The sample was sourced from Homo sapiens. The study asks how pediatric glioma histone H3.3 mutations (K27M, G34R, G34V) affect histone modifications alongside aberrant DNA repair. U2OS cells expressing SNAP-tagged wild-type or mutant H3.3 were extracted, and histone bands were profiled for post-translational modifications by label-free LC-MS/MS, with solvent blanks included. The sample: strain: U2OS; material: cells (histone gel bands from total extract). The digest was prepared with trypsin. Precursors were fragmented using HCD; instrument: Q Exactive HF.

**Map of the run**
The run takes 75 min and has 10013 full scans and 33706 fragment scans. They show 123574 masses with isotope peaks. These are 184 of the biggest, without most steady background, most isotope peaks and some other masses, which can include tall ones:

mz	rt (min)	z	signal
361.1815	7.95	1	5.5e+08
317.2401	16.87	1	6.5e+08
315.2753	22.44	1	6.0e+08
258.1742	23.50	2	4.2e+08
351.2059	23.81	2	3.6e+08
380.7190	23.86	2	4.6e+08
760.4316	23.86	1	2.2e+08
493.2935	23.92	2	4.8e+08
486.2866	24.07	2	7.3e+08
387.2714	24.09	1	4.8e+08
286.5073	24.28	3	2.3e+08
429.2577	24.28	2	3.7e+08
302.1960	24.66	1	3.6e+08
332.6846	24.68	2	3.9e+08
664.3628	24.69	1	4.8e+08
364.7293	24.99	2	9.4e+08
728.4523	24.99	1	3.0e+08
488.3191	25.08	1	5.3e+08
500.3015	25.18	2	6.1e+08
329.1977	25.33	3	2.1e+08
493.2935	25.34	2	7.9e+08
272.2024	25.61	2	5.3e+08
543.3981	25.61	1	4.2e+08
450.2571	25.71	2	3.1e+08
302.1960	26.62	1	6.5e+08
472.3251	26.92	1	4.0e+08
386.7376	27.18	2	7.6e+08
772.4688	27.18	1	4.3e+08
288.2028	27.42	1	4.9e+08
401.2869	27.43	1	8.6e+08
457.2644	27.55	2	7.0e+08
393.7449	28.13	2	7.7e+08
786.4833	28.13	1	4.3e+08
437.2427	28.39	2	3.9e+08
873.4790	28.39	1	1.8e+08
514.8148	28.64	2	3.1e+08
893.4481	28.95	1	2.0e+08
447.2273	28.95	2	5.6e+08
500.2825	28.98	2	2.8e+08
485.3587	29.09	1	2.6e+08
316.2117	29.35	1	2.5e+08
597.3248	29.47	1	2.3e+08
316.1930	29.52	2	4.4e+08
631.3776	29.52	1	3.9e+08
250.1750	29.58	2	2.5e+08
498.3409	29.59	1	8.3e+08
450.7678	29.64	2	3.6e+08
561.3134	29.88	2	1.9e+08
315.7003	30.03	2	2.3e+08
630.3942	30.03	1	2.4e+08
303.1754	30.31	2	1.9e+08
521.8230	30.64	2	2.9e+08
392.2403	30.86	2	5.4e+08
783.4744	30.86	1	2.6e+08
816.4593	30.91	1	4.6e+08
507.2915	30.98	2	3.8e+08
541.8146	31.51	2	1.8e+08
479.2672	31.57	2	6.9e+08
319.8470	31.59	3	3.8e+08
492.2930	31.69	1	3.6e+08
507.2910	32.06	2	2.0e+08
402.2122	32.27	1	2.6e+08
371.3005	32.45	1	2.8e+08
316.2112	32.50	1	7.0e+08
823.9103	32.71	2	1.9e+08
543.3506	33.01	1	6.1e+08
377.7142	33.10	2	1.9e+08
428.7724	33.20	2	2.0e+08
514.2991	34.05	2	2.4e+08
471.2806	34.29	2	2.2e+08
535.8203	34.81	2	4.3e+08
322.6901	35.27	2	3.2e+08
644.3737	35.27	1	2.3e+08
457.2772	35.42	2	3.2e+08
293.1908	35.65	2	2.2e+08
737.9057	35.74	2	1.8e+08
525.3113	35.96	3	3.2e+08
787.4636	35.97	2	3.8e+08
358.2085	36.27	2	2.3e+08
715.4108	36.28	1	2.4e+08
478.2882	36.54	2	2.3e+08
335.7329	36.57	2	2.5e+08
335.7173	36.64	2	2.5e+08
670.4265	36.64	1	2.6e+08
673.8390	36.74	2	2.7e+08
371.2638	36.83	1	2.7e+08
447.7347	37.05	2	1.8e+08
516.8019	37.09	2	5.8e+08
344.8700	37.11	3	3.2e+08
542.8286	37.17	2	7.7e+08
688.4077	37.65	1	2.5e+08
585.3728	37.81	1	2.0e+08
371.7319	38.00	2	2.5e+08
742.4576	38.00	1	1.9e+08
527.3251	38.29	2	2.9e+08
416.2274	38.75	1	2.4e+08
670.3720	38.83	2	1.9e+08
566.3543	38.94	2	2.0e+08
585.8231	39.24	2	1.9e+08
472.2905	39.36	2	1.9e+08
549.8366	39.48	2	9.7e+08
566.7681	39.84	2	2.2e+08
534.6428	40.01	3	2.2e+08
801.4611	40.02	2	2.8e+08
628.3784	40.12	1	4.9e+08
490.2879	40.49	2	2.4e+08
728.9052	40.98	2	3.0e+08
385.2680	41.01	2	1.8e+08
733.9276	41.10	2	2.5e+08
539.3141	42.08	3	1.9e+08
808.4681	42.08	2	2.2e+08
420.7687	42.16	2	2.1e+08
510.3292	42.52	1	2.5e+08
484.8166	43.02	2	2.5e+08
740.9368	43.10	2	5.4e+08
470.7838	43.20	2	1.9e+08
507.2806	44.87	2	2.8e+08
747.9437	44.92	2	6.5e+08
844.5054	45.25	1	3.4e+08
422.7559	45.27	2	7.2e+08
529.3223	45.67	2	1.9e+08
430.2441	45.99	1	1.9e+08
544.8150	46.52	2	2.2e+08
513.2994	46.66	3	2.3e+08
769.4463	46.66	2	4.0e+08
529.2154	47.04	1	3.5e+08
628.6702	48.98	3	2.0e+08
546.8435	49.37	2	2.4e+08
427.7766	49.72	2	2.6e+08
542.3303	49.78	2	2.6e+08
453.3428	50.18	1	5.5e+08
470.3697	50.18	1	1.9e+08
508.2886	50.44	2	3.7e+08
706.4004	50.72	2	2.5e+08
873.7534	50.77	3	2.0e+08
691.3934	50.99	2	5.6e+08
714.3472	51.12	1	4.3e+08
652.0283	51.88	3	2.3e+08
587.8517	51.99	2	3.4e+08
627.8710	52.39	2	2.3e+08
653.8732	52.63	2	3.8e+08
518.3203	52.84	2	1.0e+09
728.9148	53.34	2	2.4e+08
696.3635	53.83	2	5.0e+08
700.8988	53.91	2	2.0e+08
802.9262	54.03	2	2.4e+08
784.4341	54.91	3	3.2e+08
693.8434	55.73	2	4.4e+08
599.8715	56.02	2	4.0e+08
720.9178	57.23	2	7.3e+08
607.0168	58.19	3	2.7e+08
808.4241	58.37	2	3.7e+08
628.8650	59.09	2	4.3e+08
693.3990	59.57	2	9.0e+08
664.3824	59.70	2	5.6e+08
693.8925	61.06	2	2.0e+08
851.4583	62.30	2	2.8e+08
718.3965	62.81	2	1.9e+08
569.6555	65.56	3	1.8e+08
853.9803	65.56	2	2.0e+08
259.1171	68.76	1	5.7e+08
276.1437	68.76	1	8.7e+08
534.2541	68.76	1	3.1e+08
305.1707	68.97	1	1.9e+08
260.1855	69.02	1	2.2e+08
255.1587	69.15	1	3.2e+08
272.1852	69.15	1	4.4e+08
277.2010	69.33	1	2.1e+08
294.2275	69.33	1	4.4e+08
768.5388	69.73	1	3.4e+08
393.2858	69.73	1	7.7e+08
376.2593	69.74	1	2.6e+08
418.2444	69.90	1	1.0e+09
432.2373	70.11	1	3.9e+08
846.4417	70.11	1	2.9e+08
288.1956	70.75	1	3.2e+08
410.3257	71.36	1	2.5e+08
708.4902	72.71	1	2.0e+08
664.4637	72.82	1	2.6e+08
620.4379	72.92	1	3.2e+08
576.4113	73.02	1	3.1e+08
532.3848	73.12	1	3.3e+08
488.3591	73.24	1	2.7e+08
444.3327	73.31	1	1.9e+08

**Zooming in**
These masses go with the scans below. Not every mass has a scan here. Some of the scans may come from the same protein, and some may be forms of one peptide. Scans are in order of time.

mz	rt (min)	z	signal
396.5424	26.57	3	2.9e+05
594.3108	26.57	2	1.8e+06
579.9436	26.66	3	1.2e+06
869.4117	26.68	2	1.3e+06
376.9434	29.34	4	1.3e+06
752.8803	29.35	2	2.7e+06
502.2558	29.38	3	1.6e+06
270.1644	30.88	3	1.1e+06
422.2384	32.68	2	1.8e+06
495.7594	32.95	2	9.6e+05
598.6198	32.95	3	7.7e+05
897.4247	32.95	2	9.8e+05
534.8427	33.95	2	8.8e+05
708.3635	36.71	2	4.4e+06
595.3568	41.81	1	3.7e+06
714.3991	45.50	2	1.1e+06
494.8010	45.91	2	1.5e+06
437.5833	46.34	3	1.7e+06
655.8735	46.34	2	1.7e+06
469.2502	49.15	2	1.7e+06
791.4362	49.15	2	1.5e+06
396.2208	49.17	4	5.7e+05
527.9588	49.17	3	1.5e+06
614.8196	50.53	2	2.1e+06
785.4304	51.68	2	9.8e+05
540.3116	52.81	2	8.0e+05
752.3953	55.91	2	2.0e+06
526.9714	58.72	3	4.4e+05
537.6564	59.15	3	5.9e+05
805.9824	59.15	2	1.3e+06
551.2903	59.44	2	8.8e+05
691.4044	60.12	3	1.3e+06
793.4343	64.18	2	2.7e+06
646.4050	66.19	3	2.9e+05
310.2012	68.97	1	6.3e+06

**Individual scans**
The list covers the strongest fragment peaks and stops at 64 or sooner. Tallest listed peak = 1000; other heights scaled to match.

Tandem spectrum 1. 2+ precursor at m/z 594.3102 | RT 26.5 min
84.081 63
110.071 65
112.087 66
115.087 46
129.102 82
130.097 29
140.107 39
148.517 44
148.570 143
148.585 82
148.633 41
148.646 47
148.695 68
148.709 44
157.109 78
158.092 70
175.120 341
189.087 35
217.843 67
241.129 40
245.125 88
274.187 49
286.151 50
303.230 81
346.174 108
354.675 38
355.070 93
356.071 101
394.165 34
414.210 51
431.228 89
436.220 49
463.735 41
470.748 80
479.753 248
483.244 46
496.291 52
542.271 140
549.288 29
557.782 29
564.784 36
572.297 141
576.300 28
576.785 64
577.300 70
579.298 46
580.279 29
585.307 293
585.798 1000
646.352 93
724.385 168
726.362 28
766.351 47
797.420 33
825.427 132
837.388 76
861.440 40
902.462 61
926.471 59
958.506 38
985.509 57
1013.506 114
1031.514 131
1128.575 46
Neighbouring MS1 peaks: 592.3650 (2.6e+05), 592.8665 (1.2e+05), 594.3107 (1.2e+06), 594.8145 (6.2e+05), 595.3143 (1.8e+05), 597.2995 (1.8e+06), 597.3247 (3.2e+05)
First choice: REQQPSVTSR, 0.99
Source protein: DnaJ homolog subfamily B member 2 (DNAJB2, P25686)
Ion assignments: Imm-R-NH3 = 112.087, y1-H2O = 157.109, y1-NH3 = 158.092, y1 = 175.120, int(TS) = 189.087, y2-NH3 = 245.125, b2 = 286.151, y3-NH3 = 346.174, b6-H2O++ = 354.675, b3 = 414.210, b8++ = 463.735, b4 = 542.271, prec-H2O++ = 585.307, prec-NH3++ = 585.798, y6 = 646.352, b6 = 726.362, b7 = 825.427, y8 = 902.462, b8 = 926.471, a9 = 985.509, b9 = 1013.506, y9 = 1031.514

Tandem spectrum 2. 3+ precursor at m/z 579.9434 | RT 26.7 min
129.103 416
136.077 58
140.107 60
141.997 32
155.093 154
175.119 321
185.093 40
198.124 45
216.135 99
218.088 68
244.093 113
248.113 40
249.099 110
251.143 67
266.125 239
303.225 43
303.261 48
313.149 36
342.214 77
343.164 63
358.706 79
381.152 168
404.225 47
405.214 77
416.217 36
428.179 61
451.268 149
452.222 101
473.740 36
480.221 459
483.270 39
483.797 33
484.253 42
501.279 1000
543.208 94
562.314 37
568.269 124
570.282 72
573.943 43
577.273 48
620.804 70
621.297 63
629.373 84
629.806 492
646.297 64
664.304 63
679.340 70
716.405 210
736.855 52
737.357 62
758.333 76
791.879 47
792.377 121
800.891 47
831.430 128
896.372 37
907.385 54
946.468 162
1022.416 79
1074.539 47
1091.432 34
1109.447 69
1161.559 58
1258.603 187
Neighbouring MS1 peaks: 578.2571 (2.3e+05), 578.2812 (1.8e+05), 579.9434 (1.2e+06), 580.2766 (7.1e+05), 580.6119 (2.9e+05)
First choice: HQDVPSQDDSKPTQR, 0.99
Source protein: L-aminoadipate-semialdehyde dehydrogenase-phosphopantetheinyl transferase (AASDHPPT, Q9NRN7)
Ion assignments: y1 = 175.119, int(PS) = 185.093, int(SK-H2O) = 198.124, int(SK) = 216.135, int(QD) = 244.093, b2-H2O = 248.113, b2-NH3 = 249.099, y4++ = 251.143, b2 = 266.125, int(PSQ) = 313.149, int(QDV) = 343.164, y6++ = 358.706, b3 = 381.152, y3 = 404.225, y7++ = 416.217, int(PSQD) = 428.179, y8++ = 473.740, b4 = 480.221, y4-H2O = 483.270, y4-NH3 = 484.253, y4 = 501.279, int(PSQDD) = 543.208, prec-H2O+++ = 573.943, b5 = 577.273, y11-H2O++ = 620.804, y11-NH3++ = 621.297, y5 = 629.373, y11++ = 629.806, b6-H2O = 646.297, b6 = 664.304, y12++ = 679.340, y6 = 716.405, y13++ = 736.855, y13++ iso1 = 737.357, y14-H2O++ = 791.879, y14++ = 800.891, y7 = 831.430, b8 = 907.385, y8 = 946.468, b9 = 1022.416, b10-H2O = 1091.432, b10 = 1109.447, y10 = 1161.559, y11 = 1258.603

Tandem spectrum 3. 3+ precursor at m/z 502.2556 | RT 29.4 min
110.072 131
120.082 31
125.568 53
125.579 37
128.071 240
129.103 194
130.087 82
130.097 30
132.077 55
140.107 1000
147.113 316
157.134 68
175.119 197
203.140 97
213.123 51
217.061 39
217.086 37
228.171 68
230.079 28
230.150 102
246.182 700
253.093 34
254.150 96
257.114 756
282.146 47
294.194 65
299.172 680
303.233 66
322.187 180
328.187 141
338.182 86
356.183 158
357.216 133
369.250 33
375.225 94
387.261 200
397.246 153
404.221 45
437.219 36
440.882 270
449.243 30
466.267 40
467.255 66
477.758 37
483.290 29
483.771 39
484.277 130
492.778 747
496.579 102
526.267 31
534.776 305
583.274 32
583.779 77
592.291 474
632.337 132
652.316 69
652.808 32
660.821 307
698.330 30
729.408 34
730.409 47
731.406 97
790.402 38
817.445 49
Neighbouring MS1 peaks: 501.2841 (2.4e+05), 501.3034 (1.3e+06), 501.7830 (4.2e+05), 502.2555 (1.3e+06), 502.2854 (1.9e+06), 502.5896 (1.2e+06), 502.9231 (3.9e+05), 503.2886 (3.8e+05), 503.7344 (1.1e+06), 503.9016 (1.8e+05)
First choice: K[+56.0262]HDNFPHNQRR, 0.90
Source protein: Translin-associated protein X (TSNAX, Q99598)
Ion assignments: Imm-H = 110.072, Imm-F = 120.082, a1 = 157.134, y1 = 175.119, a2 = 294.194, b2 = 322.187, y6++ = 404.221, b3 = 437.219, y10+++ = 440.882, y7++ = 477.758, prec-NH3+++ = 496.579, y8-NH3++ = 526.267, y8++ = 534.776, y9-NH3++ = 583.779, y9++ = 592.291, y10++ = 660.821, b5 = 698.330, y6-NH3 = 790.402

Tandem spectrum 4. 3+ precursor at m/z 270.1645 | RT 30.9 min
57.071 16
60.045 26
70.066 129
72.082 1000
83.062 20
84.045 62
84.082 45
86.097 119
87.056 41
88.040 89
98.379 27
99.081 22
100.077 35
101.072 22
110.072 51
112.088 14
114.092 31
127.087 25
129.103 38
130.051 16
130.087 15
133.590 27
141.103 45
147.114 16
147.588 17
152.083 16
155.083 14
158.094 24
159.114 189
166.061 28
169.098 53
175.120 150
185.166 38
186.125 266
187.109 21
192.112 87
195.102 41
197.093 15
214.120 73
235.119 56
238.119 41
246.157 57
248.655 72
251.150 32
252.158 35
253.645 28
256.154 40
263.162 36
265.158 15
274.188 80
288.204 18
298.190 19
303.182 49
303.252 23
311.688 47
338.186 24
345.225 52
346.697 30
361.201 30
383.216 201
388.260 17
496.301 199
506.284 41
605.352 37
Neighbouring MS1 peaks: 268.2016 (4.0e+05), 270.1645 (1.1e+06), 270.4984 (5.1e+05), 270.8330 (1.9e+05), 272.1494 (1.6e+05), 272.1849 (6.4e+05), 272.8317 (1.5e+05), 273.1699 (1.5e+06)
First choice: VNVIHAR, 0.99
Source protein: AP-2 complex subunit mu (AP2M1, Q96CW1)
Ion assignments: Imm-V = 72.082, Imm-L/I = 86.097, Imm-N = 87.056, Imm-H = 110.072, Imm-R-NH3 = 112.088, y1-NH3 = 158.094, y1 = 175.120, a2 = 186.125, y3++ = 192.112, b2-NH3 = 197.093, b2 = 214.120, y2 = 246.157, y4++ = 248.655, int(IH) = 251.150, y5++ = 298.190, y6-NH3++ = 346.697, y3 = 383.216, y4 = 496.301

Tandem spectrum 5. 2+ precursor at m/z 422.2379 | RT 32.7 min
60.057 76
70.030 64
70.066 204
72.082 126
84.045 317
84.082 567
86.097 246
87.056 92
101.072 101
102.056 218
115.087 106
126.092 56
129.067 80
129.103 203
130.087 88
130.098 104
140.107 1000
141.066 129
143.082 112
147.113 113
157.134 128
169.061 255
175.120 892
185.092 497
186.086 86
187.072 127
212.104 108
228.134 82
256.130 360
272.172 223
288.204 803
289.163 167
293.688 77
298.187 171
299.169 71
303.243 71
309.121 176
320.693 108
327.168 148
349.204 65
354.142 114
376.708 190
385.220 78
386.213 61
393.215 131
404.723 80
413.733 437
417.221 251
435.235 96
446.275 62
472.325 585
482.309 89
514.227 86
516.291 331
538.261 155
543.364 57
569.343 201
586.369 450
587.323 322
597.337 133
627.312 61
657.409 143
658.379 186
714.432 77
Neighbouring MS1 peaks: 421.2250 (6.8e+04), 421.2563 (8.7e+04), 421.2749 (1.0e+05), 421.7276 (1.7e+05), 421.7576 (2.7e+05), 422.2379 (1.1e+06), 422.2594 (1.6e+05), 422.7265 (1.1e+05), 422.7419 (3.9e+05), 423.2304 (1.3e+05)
First choice: EGANK[+56.0262]LR, 0.90
Source protein: Aldehyde dehydrogenase family 3 member A2 (ALDH3A2, P51648)
Ion assignments: Imm-E-H2O = 84.045, Imm-L/I = 86.097, Imm-N = 87.056, a1 = 102.056, b2-H2O = 169.061, y1 = 175.120, b2 = 187.072, y2 = 288.204, y4++ = 293.688, y5-NH3++ = 320.693, y6-NH3++ = 349.204, b4-H2O = 354.142, y3 = 472.325, b5-H2O = 538.261, y4-NH3 = 569.343, y4 = 586.369, y5 = 657.409, y6 = 714.432

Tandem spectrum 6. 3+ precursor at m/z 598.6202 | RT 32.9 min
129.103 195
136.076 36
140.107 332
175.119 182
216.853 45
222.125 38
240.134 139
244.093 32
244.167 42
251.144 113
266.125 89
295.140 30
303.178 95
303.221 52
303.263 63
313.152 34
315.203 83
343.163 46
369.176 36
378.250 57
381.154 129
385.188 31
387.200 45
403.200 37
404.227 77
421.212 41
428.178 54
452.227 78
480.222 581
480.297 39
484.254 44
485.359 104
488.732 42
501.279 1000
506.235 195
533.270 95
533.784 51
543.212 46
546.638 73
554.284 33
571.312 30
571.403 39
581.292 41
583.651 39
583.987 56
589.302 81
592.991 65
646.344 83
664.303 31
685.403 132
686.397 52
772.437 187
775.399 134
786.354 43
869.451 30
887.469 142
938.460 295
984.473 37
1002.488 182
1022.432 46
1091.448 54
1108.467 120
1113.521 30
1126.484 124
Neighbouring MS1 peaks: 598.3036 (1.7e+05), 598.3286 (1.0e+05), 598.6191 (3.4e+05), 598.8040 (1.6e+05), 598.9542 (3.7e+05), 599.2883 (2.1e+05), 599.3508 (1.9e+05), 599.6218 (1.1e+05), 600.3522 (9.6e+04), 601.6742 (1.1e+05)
Against scan 2, this peptide measures about 56.03 Da heavier. The peaks in common include scan 2's b3, b4, b6, b9, y1, y3, y4 and y4++. Shifted by that mass: scan 2's y5 to 685.403, y6 to 772.437, y7 to 887.469, y8 to 1002.488.
First choice: HQDVPSQDDSK[+56.0262]PTQR, 0.90
Source protein: L-aminoadipate-semialdehyde dehydrogenase-phosphopantetheinyl transferase (AASDHPPT, Q9NRN7)
Ion assignments: y1 = 175.119, int(QD) = 244.093, y4++ = 251.144, b2 = 266.125, int(PSQ-H2O) = 295.140, y2 = 303.178, int(PSQ) = 313.152, int(QDV) = 343.163, b3 = 381.154, y3-NH3 = 387.200, y3 = 404.227, int(PSQD) = 428.178, a4 = 452.227, b4 = 480.222, y4-NH3 = 484.254, y4 = 501.279, b6 = 664.303, y5 = 685.403, y6 = 772.437, y7-H2O = 869.451, y7 = 887.469, y8-H2O = 984.473, y8 = 1002.488, b9 = 1022.432, b10-H2O = 1091.448, y9-NH3 = 1113.521

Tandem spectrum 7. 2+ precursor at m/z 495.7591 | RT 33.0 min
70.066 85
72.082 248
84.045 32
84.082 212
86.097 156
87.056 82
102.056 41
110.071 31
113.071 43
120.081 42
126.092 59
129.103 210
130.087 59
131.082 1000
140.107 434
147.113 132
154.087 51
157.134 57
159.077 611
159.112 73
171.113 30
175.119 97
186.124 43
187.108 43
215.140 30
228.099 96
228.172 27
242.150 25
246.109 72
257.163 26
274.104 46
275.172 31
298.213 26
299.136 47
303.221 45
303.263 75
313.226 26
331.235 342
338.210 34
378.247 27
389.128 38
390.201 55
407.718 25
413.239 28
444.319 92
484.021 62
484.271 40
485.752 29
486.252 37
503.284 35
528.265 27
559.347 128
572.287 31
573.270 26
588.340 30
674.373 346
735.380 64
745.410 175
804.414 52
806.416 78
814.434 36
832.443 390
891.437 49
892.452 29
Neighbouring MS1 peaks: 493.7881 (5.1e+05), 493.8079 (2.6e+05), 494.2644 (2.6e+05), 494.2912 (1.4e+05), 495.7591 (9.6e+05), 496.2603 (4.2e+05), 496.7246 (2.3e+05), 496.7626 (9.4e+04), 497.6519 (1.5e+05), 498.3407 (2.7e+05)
First choice: SASADDIK[+56.0262]K, 0.90
Source protein: DnaJ homolog subfamily B member 2 (DNAJB2, P25686)
Ion assignments: Imm-K-NH3 = 84.082, Imm-L/I = 86.097, y1-H2O = 129.103, y1-NH3 = 130.087, a2 = 131.082, y1 = 147.113, b2 = 159.077, b3-H2O = 228.099, b3 = 246.109, int(SAD) = 274.104, int(IK[+56.0262]) = 298.213, b4-H2O = 299.136, y2-H2O = 313.226, y2 = 331.235, y7-H2O++ = 407.718, int(DIK[+56.0262]) = 413.239, y3 = 444.319, int(DDIK[+56.0262]) = 528.265, y4 = 559.347, y5 = 674.373, y6 = 745.410, y7-H2O = 814.434, y7 = 832.443

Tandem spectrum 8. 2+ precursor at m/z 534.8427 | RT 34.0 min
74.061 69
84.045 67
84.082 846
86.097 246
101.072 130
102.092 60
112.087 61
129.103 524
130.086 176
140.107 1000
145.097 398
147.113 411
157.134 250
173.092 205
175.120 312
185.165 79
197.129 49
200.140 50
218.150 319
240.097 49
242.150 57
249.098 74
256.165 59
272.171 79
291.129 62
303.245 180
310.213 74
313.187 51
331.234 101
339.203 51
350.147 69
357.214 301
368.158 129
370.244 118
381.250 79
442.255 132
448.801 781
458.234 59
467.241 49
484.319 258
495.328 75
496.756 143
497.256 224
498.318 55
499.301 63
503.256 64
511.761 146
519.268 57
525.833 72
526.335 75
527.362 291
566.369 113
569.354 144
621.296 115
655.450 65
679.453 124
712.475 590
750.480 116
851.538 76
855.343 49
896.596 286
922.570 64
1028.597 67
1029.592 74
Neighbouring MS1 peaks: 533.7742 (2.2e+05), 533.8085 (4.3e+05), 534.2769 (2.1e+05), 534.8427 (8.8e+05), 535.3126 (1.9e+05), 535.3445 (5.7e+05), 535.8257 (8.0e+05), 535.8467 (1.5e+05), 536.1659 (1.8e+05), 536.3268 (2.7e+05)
First choice: TAK[+56.0262]GKPVLAK, 0.90
Source protein: L-aminoadipate-semialdehyde dehydrogenase-phosphopantetheinyl transferase (AASDHPPT, Q9NRN7)
Ion assignments: a1 = 74.061, Imm-K-NH3 = 84.082, Imm-L/I = 86.097, y1-H2O = 129.103, y1-NH3 = 130.086, a2 = 145.097, y1 = 147.113, b2 = 173.092, int(PV) = 197.129, y2-H2O = 200.140, y2 = 218.150, int(K[+56.0262]G) = 242.150, int(AK[+56.0262]) = 256.165, int(PVL) = 310.213, int(AK[+56.0262]G) = 313.187, y3 = 331.234, b3-H2O = 339.203, b3 = 357.214, int(K[+56.0262]GK) = 370.244, int(PVLA) = 381.250, y8++ = 448.801, y9++ = 484.319, prec-H2O++ = 525.833, prec-NH3++ = 526.335, y5 = 527.362, y6 = 655.450, y7 = 712.475, b8 = 851.538, y8 = 896.596, b9 = 922.570

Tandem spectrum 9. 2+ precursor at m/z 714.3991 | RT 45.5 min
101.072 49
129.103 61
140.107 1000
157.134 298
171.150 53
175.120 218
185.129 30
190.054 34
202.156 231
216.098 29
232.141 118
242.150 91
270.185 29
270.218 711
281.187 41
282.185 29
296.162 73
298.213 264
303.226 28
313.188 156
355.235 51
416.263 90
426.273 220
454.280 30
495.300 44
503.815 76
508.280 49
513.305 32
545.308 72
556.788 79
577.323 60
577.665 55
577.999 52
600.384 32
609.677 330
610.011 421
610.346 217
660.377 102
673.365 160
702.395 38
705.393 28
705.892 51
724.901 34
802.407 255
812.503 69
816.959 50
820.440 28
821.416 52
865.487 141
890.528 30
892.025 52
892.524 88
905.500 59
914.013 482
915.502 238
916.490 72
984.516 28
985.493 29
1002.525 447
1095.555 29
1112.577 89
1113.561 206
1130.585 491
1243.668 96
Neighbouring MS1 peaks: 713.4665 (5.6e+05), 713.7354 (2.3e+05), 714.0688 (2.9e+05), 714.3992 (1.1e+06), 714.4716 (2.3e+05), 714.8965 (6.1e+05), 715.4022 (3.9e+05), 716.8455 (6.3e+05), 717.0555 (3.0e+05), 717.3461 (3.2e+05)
First choice: K[+56.0262]LQSLEQEK[+56.0262]GR, 0.90
Source protein: Neurabin-2 (PPP1R9B, Q96SB3)
Ion assignments: Imm-Q = 101.072, a1 = 157.134, y1 = 175.120, int(QS) = 216.098, y2 = 232.141, int(LQ) = 242.150, a2 = 270.218, b2-NH3 = 281.187, b2 = 298.213, y3 = 416.263, b3 = 426.273, b4-H2O = 495.300, b4 = 513.305, y4 = 545.308, y9-H2O++ = 556.788, y5 = 673.365, prec-H2O++ = 705.393, prec-NH3++ = 705.892, y6 = 802.407, b7-H2O = 865.487, y8-H2O = 984.516, y8-NH3 = 985.493, y8 = 1002.525, y9-H2O = 1112.577, y9-NH3 = 1113.561, y9 = 1130.585, y10 = 1243.668

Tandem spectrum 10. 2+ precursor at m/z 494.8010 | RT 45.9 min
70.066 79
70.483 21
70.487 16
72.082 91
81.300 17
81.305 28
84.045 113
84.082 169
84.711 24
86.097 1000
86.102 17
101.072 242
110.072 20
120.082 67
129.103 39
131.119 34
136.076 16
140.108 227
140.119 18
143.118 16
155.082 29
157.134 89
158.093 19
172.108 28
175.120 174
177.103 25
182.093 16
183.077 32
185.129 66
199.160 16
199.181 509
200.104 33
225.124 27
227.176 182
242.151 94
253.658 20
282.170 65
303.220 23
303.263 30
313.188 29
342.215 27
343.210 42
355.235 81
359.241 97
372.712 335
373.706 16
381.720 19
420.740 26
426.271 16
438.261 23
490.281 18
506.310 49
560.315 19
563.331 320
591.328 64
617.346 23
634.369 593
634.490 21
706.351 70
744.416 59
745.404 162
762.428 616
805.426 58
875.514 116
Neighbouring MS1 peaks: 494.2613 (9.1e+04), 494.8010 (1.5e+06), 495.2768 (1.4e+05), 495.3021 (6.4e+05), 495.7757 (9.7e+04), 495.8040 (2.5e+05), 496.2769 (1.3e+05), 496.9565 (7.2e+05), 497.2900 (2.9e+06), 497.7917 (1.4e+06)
First choice: ILQAGFK[+56.0262]R, 0.90
Source protein: Microtubule-associated protein RP/EB family member 1 (MAPRE1, Q15691)
Ion assignments: Imm-Q-NH3 = 84.045, Imm-L/I = 86.097, Imm-Q = 101.072, Imm-F = 120.082, y1-NH3 = 158.093, int(QA-CO) = 172.108, y1 = 175.120, a2 = 199.181, int(QA) = 200.104, b2 = 227.176, int(LQ) = 242.151, y4++ = 282.170, int(LQA) = 313.188, y2-NH3 = 342.215, b3 = 355.235, y2 = 359.241, y6++ = 381.720, b4 = 426.271, y7++ = 438.261, y3 = 506.310, y4 = 563.331, y5-NH3 = 617.346, y5 = 634.369, y6-NH3 = 745.404, y6 = 762.428, y7 = 875.514

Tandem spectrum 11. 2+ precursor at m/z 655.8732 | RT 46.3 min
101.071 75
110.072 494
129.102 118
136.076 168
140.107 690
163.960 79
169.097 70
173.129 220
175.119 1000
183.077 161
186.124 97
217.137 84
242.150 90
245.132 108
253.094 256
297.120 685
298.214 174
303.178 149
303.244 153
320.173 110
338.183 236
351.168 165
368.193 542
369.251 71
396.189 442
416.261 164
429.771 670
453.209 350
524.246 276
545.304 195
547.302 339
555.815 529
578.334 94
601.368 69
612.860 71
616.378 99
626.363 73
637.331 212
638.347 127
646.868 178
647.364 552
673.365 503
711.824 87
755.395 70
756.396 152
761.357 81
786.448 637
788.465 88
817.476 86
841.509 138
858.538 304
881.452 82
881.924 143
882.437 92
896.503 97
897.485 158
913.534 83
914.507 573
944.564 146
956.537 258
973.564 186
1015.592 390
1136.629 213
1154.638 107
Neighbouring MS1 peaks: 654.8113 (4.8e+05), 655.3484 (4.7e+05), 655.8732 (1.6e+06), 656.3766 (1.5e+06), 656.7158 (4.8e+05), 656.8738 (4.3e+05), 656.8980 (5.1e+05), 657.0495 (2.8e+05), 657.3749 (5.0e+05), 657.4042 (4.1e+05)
First choice: SLHDAIMIVRR, 0.99
Source protein: T-complex protein 1 subunit eta (CCT7, Q99832)
Ion assignments: Imm-H = 110.072, a2 = 173.129, y1 = 175.119, int(IM-CO) = 217.137, int(IM) = 245.132, int(HD) = 253.094, b3-H2O = 320.173, b3 = 338.183, y7++ = 429.771, b4 = 453.209, b5 = 524.246, y9-NH3++ = 547.302, y9++ = 555.815, b6 = 637.331, prec-H2O++ = 646.868, prec-NH3++ = 647.364, y7-NH3 = 841.509, y7 = 858.538, b8 = 881.452, y8-NH3 = 956.537, y8 = 973.564, b10 = 1136.629

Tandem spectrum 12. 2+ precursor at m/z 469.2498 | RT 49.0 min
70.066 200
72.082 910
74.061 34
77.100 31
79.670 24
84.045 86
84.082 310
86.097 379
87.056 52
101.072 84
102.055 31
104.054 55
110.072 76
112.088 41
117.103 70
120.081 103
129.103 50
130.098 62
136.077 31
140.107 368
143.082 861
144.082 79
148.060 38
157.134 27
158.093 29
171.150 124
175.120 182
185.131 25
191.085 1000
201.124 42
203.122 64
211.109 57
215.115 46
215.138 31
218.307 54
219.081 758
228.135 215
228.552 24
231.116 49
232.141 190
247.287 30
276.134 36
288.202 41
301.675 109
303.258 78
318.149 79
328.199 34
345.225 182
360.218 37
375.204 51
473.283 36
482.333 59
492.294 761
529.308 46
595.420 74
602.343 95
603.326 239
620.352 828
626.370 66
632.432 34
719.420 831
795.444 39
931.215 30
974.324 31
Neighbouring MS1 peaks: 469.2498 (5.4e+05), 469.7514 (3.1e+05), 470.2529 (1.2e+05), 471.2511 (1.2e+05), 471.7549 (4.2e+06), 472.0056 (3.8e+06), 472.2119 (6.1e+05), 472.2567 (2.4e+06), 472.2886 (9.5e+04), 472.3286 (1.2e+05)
First choice: SMVQFIGR, 0.99
Source protein: Mitochondrial carrier homolog 2 (MTCH2, Q9Y6C9)
Ion assignments: Imm-V = 72.082, Imm-Q-NH3 = 84.045, Imm-L/I = 86.097, Imm-Q = 101.072, Imm-M = 104.054, Imm-R-NH3 = 112.088, Imm-F = 120.081, y1-NH3 = 158.093, y1 = 175.120, a2 = 191.085, int(MV-CO) = 203.122, y2-NH3 = 215.115, b2 = 219.081, int(VQ) = 228.135, int(MV) = 231.116, y2 = 232.141, int(QF) = 276.134, b3 = 318.149, y3-NH3 = 328.199, y3 = 345.225, y6++ = 360.218, int(VQF) = 375.204, y4 = 492.294, y5-NH3 = 603.326, y5 = 620.352, y6 = 719.420

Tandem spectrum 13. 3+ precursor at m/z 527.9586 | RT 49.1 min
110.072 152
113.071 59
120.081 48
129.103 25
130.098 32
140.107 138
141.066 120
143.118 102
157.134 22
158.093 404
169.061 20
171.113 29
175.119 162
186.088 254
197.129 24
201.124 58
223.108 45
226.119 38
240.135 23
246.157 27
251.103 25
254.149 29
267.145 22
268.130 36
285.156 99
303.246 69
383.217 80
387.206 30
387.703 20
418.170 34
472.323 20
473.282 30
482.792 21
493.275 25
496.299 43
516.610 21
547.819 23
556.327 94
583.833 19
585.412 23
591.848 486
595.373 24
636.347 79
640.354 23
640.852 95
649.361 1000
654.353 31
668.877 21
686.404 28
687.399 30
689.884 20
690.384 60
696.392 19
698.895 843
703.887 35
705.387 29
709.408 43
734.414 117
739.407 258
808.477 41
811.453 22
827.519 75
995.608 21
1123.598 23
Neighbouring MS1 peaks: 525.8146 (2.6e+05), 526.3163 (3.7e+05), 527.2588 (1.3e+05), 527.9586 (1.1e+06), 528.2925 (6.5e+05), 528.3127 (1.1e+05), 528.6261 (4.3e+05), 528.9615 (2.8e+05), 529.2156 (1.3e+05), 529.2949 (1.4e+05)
Compared with scan 4, the neutral mass is about 773.38 Da heavier. Recurring here: scan 4's y1, y2, y3 and y4.
First choice: NAVDAFRVNVIHAR, 0.99
Source protein: AP-2 complex subunit mu (AP2M1, Q96CW1)
Ion assignments: Imm-H = 110.072, Imm-F = 120.081, int(AV-CO) = 143.118, a2 = 158.093, b2-NH3 = 169.061, int(AV) = 171.113, y1 = 175.119, b2 = 186.088, y2 = 246.157, b3-H2O = 267.145, b3-NH3 = 268.130, b3 = 285.156, y3 = 383.217, b7++ = 387.703, y8++ = 482.792, y4 = 496.299, y9-NH3++ = 547.819, y9++ = 556.327, y10++ = 591.848, y5 = 595.373, y11-H2O++ = 640.354, y11-NH3++ = 640.852, y11++ = 649.361, y12-H2O++ = 689.884, y12-NH3++ = 690.384, y12++ = 698.895, y6 = 709.408, y13++ = 734.414, y7 = 808.477

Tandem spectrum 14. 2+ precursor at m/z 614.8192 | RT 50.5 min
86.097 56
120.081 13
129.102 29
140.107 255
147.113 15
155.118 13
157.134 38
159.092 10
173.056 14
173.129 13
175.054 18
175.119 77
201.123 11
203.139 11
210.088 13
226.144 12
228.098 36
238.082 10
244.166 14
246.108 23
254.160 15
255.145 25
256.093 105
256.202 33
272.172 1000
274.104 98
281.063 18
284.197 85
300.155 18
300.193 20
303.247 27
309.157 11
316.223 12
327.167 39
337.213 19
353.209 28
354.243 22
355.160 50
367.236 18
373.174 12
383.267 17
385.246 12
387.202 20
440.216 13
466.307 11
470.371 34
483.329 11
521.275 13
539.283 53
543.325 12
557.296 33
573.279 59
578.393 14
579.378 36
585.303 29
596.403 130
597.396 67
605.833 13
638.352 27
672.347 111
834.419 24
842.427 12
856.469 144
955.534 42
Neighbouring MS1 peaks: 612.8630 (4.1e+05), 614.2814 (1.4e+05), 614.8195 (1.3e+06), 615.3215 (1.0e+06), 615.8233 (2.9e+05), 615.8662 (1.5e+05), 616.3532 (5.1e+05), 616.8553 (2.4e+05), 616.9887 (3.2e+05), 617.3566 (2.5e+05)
First choice: DGTVK[+56.0262]VWDPR, 0.90
Source protein: Dynein axonemal assembly factor 10 (DNAAF10, Q96MX6)
Ion assignments: Imm-W = 159.092, b2 = 173.056, int(TV-CO) = 173.129, y1 = 175.119, int(TV) = 201.123, a3 = 246.108, y2-H2O = 254.160, y2-NH3 = 255.145, b3-H2O = 256.093, int(VK[+56.0262]-CO) = 256.202, y2 = 272.172, b3 = 274.104, int(VK[+56.0262]) = 284.197, b4-H2O = 355.160, int(TVK[+56.0262]-H2O) = 367.236, b4 = 373.174, int(VK[+56.0262]V) = 383.267, int(TVK[+56.0262]) = 385.246, y3 = 387.202, b5-H2O = 539.283, b5 = 557.296, y4 = 573.279, int(K[+56.0262]VWD) = 585.303, b6-H2O = 638.352, y5 = 672.347, y6 = 856.469, y7 = 955.534

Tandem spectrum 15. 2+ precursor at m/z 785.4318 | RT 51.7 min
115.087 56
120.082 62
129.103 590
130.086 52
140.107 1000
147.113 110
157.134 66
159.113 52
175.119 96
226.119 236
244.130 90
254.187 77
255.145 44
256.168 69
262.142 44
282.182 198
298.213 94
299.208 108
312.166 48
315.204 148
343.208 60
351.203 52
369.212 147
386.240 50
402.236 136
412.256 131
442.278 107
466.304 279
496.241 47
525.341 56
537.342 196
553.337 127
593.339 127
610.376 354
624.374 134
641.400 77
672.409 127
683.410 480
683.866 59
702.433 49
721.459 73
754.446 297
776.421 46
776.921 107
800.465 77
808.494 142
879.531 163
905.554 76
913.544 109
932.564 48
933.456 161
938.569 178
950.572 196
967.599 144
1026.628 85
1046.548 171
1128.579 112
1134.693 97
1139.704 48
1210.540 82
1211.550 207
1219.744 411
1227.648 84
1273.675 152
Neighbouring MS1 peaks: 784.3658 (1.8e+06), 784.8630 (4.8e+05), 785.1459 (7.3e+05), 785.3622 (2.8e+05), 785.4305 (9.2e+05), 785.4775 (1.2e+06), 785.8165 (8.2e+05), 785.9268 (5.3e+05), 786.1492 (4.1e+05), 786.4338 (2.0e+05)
First choice: SVRGPNGAIFELGPR, 0.60
Source protein: Protoporphyrinogen oxidase (PPOX, P50336), if the peptide is right
Ion assignments: Imm-F = 120.082, a2 = 159.113, y1 = 175.119, y2-NH3 = 255.145, y3-NH3 = 312.166, b3 = 343.208, y4 = 442.278, y13-NH3++ = 683.866, prec-H2O++ = 776.421, prec-NH3++ = 776.921, b11 = 1128.579, y12 = 1227.648

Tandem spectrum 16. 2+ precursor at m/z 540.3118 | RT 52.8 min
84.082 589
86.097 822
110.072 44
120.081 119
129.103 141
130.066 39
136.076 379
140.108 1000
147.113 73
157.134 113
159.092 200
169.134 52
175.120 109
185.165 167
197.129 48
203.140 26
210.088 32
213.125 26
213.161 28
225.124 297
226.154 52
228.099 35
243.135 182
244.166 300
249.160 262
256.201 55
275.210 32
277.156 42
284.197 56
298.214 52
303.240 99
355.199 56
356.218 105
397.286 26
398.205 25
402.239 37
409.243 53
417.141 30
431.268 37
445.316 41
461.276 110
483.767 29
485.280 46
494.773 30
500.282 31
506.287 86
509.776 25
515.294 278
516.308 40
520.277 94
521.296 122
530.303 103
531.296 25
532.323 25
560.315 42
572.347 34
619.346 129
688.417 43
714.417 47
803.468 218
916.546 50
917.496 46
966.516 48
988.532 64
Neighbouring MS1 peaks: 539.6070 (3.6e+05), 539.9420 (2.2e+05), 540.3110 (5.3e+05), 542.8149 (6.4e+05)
First choice: YLK[+56.0262]VFEPK, 0.90
Source protein: AP-2 complex subunit mu (AP2M1, Q96CW1)
Ion assignments: Imm-K-NH3 = 84.082, Imm-L/I = 86.097, Imm-F = 120.081, y1-H2O = 129.103, Imm-Y = 136.076, y1 = 147.113, y2-H2O = 226.154, y2 = 244.166, a2 = 249.160, b2 = 277.156, y3-H2O = 355.199, y6++ = 402.239, int(K[+56.0262]VF) = 431.268, b3 = 461.276, y4 = 520.277, y5 = 619.346, y6 = 803.468, y7 = 916.546

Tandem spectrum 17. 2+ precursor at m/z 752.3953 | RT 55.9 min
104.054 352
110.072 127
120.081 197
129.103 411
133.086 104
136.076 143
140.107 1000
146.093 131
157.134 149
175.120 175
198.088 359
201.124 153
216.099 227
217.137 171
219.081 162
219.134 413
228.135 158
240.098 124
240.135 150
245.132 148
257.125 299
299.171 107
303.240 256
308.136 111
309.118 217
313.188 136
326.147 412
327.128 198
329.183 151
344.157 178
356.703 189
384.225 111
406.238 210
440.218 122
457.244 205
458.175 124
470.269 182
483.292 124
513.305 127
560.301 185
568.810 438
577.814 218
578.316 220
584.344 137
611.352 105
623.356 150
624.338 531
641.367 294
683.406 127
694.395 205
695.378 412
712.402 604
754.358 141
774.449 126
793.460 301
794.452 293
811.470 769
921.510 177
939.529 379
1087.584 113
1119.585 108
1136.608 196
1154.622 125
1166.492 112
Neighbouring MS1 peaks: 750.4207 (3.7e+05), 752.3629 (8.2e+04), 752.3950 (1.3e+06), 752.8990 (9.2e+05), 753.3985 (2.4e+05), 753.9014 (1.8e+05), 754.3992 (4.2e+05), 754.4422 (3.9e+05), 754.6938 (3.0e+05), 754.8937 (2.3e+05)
First choice: QSLQK[+56.0262]AVQQSMLS, 0.90
Source protein: Tax1-binding protein 3 (TAX1BP3, O14907)
Ion assignments: Imm-M = 104.054, b2-H2O = 198.088, y2-H2O = 201.124, b2 = 216.099, int(ML-CO) = 217.137, int(SM) = 219.081, y2 = 219.134, int(VQ) = 228.135, int(ML) = 245.132, int(QQ) = 257.125, int(AVQ) = 299.171, int(QK[+56.0262]) = 313.188, int(QQS-H2O) = 326.147, b3 = 329.183, int(QQS) = 344.157, b6++ = 356.703, int(QK[+56.0262]A) = 384.225, b7++ = 406.238, b4-NH3 = 440.218, b4 = 457.244, b8++ = 470.269, int(QK[+56.0262]AV) = 483.292, int(SLQK[+56.0262]) = 513.305, b10-H2O++ = 568.810, b10++ = 577.814, b10++ iso1 = 578.316, b5-H2O = 623.356, b5-NH3 = 624.338, b5 = 641.367, b6-H2O = 694.395, b6-NH3 = 695.378, b6 = 712.402, b7-H2O = 793.460, b7-NH3 = 794.452, b7 = 811.470, b8 = 939.529, b10-H2O = 1136.608, b10 = 1154.622

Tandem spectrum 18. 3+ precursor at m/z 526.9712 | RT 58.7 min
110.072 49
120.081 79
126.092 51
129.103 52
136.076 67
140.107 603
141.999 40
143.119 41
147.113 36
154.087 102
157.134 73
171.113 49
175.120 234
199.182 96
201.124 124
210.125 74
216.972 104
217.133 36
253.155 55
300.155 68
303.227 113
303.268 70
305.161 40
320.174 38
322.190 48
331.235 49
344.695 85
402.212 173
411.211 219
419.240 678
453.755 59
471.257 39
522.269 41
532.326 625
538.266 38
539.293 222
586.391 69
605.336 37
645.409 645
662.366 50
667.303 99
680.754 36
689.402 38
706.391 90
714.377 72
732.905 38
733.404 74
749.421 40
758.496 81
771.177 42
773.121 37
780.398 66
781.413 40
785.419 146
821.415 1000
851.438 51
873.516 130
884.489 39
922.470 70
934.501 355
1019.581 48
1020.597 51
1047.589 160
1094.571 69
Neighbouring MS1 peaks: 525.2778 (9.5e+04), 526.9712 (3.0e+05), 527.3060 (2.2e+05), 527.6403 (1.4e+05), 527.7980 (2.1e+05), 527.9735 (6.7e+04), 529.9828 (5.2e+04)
First choice: YRTTK[+56.0262]DIILPFR, 0.90
Source protein: AP-2 complex subunit mu (AP2M1, Q96CW1)
Ion assignments: Imm-F = 120.081, Imm-Y = 136.076, y1 = 175.120, y3++ = 210.125, int(K[+56.0262]D) = 300.155, y2-NH3 = 305.161, b2 = 320.174, y2 = 322.190, b5-H2O++ = 344.695, y3-NH3 = 402.212, b6++ = 411.211, y3 = 419.240, b4 = 522.269, y4 = 532.326, y5 = 645.409, b5 = 706.391, y6 = 758.496, b6 = 821.415, y7 = 873.516, b7 = 934.501, b8 = 1047.589

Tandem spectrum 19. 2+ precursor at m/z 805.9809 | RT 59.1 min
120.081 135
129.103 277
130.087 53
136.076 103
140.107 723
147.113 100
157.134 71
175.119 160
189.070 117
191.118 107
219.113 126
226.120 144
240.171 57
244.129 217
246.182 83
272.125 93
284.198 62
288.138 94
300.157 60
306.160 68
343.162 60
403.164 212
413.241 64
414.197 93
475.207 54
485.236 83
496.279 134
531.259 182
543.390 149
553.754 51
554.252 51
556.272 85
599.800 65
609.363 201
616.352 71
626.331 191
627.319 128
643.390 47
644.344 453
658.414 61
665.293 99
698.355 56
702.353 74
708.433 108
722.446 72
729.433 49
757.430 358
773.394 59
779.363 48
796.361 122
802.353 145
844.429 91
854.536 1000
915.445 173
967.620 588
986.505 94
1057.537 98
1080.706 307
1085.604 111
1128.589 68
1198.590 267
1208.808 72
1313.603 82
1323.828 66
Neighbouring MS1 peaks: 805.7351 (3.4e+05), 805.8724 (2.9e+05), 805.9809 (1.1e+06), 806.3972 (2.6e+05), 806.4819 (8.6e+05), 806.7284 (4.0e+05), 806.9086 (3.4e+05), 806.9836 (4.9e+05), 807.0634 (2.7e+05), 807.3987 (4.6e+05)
First choice: MGVDKIIPVDK[+56.0262]LVK, 0.90
Source protein: Microtubule-associated protein RP/EB family member 1 (MAPRE1, Q15691)
Ion assignments: y1-H2O = 129.103, y1-NH3 = 130.087, y1 = 147.113, b2 = 189.070, int(DK) = 244.129, y2 = 246.182, int(GVD) = 272.125, b3 = 288.138, int(DK[+56.0262]) = 300.157, b4 = 403.164, int(DK[+56.0262]L) = 413.241, int(PVDK[+56.0262]) = 496.279, b5 = 531.259, y4 = 543.390, int(PVDK[+56.0262]L) = 609.363, a6 = 616.352, b6-H2O = 626.331, b6-NH3 = 627.319, b6 = 644.344, y5 = 658.414, int(PVDK[+56.0262]LV) = 708.433, a7 = 729.433, b7 = 757.430, y7 = 854.536, y8 = 967.620, y9 = 1080.706, y10 = 1208.808, y11 = 1323.828

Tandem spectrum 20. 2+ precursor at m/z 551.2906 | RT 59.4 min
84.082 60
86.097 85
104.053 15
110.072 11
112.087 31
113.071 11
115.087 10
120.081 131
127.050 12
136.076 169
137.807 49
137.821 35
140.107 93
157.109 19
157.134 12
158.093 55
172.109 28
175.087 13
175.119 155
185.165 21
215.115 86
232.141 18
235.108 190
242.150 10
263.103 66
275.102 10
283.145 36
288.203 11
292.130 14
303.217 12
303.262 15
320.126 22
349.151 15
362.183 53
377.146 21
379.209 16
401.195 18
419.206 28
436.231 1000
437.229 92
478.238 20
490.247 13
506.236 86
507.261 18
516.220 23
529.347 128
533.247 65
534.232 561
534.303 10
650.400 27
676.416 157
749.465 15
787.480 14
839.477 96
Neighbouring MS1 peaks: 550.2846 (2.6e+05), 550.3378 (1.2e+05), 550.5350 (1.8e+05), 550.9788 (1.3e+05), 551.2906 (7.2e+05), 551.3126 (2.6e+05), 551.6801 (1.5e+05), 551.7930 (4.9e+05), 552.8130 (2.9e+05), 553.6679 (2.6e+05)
First choice: DFYFGK[+56.0262]LR, 0.90
Source protein: Microtubule-associated protein RP/EB family member 1 (MAPRE1, Q15691) (or a close relative)
Ion assignments: Imm-L/I = 86.097, Imm-R-NH3 = 112.087, Imm-F = 120.081, Imm-Y = 136.076, y1-H2O = 157.109, y1-NH3 = 158.093, y1 = 175.119, a2 = 235.108, b2 = 263.103, y2 = 288.203, y4 = 529.347, y5 = 676.416, y6 = 839.477

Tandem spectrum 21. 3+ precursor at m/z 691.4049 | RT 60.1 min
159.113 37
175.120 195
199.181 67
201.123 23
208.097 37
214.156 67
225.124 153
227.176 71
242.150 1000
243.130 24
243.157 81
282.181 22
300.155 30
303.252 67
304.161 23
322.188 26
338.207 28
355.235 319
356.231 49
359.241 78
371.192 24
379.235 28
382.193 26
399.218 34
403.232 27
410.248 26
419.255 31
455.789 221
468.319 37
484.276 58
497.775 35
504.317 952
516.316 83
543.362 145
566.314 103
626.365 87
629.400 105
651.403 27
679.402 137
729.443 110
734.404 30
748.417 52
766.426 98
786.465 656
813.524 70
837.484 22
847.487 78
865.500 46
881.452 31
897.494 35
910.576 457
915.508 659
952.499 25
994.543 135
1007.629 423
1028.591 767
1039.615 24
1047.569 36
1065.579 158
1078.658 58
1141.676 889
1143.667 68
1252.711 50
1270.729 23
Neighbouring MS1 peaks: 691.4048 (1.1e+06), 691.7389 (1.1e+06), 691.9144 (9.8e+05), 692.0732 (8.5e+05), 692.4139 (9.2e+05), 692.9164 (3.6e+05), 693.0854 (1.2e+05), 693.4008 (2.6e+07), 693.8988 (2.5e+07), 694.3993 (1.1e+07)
First choice: LMHK[+56.0262]LSVEAPPK[+56.0262]ILVER, 0.90
Source protein: IST1 homolog (IST1, P53990)
Ion assignments: y1 = 175.120, int(VEA) = 300.155, y2 = 304.161, int(PPK[+56.0262]) = 379.235, b3 = 382.193, y3 = 403.232, y7++ = 455.789, b8++ = 497.775, y8++ = 504.317, y4 = 516.316, b4 = 566.314, y5 = 629.400, a5 = 651.403, b5 = 679.402, b6-H2O = 748.417, b6 = 766.426, y6 = 813.524, b7-H2O = 847.487, b7 = 865.500, y7 = 910.576, b8 = 994.543, y8 = 1007.629, b9-H2O = 1047.569, b9 = 1065.579, y9 = 1078.658

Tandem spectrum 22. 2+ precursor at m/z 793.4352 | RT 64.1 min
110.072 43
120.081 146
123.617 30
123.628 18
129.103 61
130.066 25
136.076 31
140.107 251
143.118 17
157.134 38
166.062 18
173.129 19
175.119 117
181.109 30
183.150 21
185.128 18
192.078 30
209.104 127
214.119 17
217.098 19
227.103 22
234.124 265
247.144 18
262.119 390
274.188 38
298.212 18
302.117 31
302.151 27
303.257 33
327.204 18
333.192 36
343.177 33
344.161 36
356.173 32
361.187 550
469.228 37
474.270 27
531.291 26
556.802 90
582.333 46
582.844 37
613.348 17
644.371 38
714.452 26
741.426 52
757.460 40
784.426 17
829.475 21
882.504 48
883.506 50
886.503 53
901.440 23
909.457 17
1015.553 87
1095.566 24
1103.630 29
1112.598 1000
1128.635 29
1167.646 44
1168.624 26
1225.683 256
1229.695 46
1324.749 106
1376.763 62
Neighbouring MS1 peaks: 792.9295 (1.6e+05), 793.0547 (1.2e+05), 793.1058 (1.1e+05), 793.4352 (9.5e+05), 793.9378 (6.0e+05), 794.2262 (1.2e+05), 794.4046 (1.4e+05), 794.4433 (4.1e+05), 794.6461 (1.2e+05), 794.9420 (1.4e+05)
First choice: NFVLPEEIIQEVR, 0.99
Source protein: MRG/MORF4L-binding protein (MRGBP, Q9NV56)
Ion assignments: Imm-F = 120.081, y1 = 175.119, int(PE) = 227.103, a2 = 234.124, int(FV) = 247.144, b2 = 262.119, y2 = 274.188, a3 = 333.192, b3-H2O = 343.177, b3-NH3 = 344.161, b3 = 361.187, int(LPEE) = 469.228, b4 = 474.270, y4 = 531.291, y9++ = 556.802, y10++ = 613.348, y5 = 644.371, y6 = 757.460, prec-H2O++ = 784.426, y7 = 886.503, y8 = 1015.553, y9-NH3 = 1095.566, y9 = 1112.598, y10 = 1225.683, y11 = 1324.749

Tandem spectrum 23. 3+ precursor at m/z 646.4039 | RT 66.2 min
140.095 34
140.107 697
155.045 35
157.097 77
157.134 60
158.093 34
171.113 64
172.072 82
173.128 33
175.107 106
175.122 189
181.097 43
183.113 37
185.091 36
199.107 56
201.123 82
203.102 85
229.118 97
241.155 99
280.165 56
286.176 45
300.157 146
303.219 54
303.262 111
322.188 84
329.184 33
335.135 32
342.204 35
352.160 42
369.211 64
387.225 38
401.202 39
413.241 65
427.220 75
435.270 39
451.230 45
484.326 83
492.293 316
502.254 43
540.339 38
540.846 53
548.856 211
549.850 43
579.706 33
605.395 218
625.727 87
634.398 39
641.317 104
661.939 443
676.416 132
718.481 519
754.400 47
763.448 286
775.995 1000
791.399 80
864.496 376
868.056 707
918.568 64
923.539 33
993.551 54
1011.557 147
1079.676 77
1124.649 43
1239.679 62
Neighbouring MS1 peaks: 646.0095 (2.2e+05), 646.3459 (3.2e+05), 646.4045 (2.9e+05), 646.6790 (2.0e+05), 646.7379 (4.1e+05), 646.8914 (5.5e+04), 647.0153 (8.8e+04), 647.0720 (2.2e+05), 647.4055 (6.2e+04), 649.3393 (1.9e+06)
First choice: TTK[+56.0262]DIILPFRVIPLVR, 0.90
Source protein: AP-2 complex subunit mu (AP2M1, Q96CW1)
Ion assignments: y1-NH3 = 158.093, a2 = 175.107, y1 = 175.122, b2-H2O = 185.091, int(DI-CO) = 201.123, b2 = 203.102, int(DI) = 229.118, int(TK[+56.0262]) = 286.176, int(K[+56.0262]D) = 300.157, int(DII) = 342.204, b3-H2O = 369.211, b3 = 387.225, int(TK[+56.0262]D) = 401.202, int(K[+56.0262]DI) = 413.241, y4 = 484.326, b4 = 502.254, y9-NH3++ = 540.339, y9++ = 548.856, y10++ = 605.395, y11++ = 661.939, y12++ = 718.481, y13++ = 775.995, y14++ = 868.056, y15++ = 918.568, y9-NH3 = 1079.676

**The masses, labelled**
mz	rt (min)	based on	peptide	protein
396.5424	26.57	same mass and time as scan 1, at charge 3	REQQPSVTSR	DNAJB2
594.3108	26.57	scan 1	REQQPSVTSR	DNAJB2
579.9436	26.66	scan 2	HQDVPSQDDSKPTQR	AASDHPPT
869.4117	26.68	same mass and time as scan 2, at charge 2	HQDVPSQDDSKPTQR	AASDHPPT
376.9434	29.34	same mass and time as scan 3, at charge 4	K[+56.0262]HDNFPHNQRR	TSNAX
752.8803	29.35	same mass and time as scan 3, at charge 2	K[+56.0262]HDNFPHNQRR	TSNAX
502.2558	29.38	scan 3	K[+56.0262]HDNFPHNQRR	TSNAX
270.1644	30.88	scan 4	VNVIHAR	AP2M1
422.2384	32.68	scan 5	EGANK[+56.0262]LR	ALDH3A2
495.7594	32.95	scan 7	SASADDIK[+56.0262]K	DNAJB2
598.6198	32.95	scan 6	HQDVPSQDDSK[+56.0262]PTQR	AASDHPPT
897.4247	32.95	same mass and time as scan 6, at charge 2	HQDVPSQDDSK[+56.0262]PTQR	AASDHPPT
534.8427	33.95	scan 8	TAK[+56.0262]GKPVLAK	AASDHPPT
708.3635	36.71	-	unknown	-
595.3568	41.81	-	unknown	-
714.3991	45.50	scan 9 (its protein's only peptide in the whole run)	K[+56.0262]LQSLEQEK[+56.0262]GR	PPP1R9B (rests on one peptide)
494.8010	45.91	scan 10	ILQAGFK[+56.0262]R	MAPRE1
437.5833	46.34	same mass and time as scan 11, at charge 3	SLHDAIMIVRR	CCT7
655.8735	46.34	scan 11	SLHDAIMIVRR	CCT7
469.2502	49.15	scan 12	SMVQFIGR	MTCH2
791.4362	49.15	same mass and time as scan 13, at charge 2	NAVDAFRVNVIHAR	AP2M1
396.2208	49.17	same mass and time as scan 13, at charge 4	NAVDAFRVNVIHAR	AP2M1
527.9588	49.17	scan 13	NAVDAFRVNVIHAR	AP2M1
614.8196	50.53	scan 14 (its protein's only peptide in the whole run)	DGTVK[+56.0262]VWDPR	DNAAF10 (rests on one peptide)
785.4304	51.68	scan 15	SVRGPNGAIFELGPR (uncertain)	PPOX, if the peptide is right
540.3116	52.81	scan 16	YLK[+56.0262]VFEPK	AP2M1
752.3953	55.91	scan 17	QSLQK[+56.0262]AVQQSMLS	TAX1BP3
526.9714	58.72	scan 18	YRTTK[+56.0262]DIILPFR	AP2M1
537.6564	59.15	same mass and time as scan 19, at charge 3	MGVDKIIPVDK[+56.0262]LVK	MAPRE1
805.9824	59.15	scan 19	MGVDKIIPVDK[+56.0262]LVK	MAPRE1
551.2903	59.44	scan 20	DFYFGK[+56.0262]LR	MAPRE1 (or a close relative)
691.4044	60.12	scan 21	LMHK[+56.0262]LSVEAPPK[+56.0262]ILVER	IST1
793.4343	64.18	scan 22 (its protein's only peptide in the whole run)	NFVLPEEIIQEVR	MRGBP (rests on one peptide)
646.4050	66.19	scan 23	TTK[+56.0262]DIILPFRVIPLVR	AP2M1
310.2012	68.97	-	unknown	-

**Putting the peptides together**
- Scans 1 and 7: 2 peptides of DnaJ homolog subfamily B member 2 (DNAJB2, P25686). These scans cover residues 13-21 and 221-230 of its 324 residues.
- Scans 2, 6 and 8: 2 peptides of L-aminoadipate-semialdehyde dehydrogenase-phosphopantetheinyl transferase (AASDHPPT, Q9NRN7). These scans cover residues 87-96 and 253-267 of its 309 residues.
- Scans 4, 13, 16, 18 and 23: 5 peptides of AP-2 complex subunit mu (AP2M1, Q96CW1). These scans cover residues 27-40, 277-294 and 403-410 of its 435 residues.
- Scans 10, 19 and 20: 3 peptides of Microtubule-associated protein RP/EB family member 1 (MAPRE1, Q15691). These scans cover residues 77-98 and 215-222 of its 268 residues. 1 of the peptides could also come from a close relative.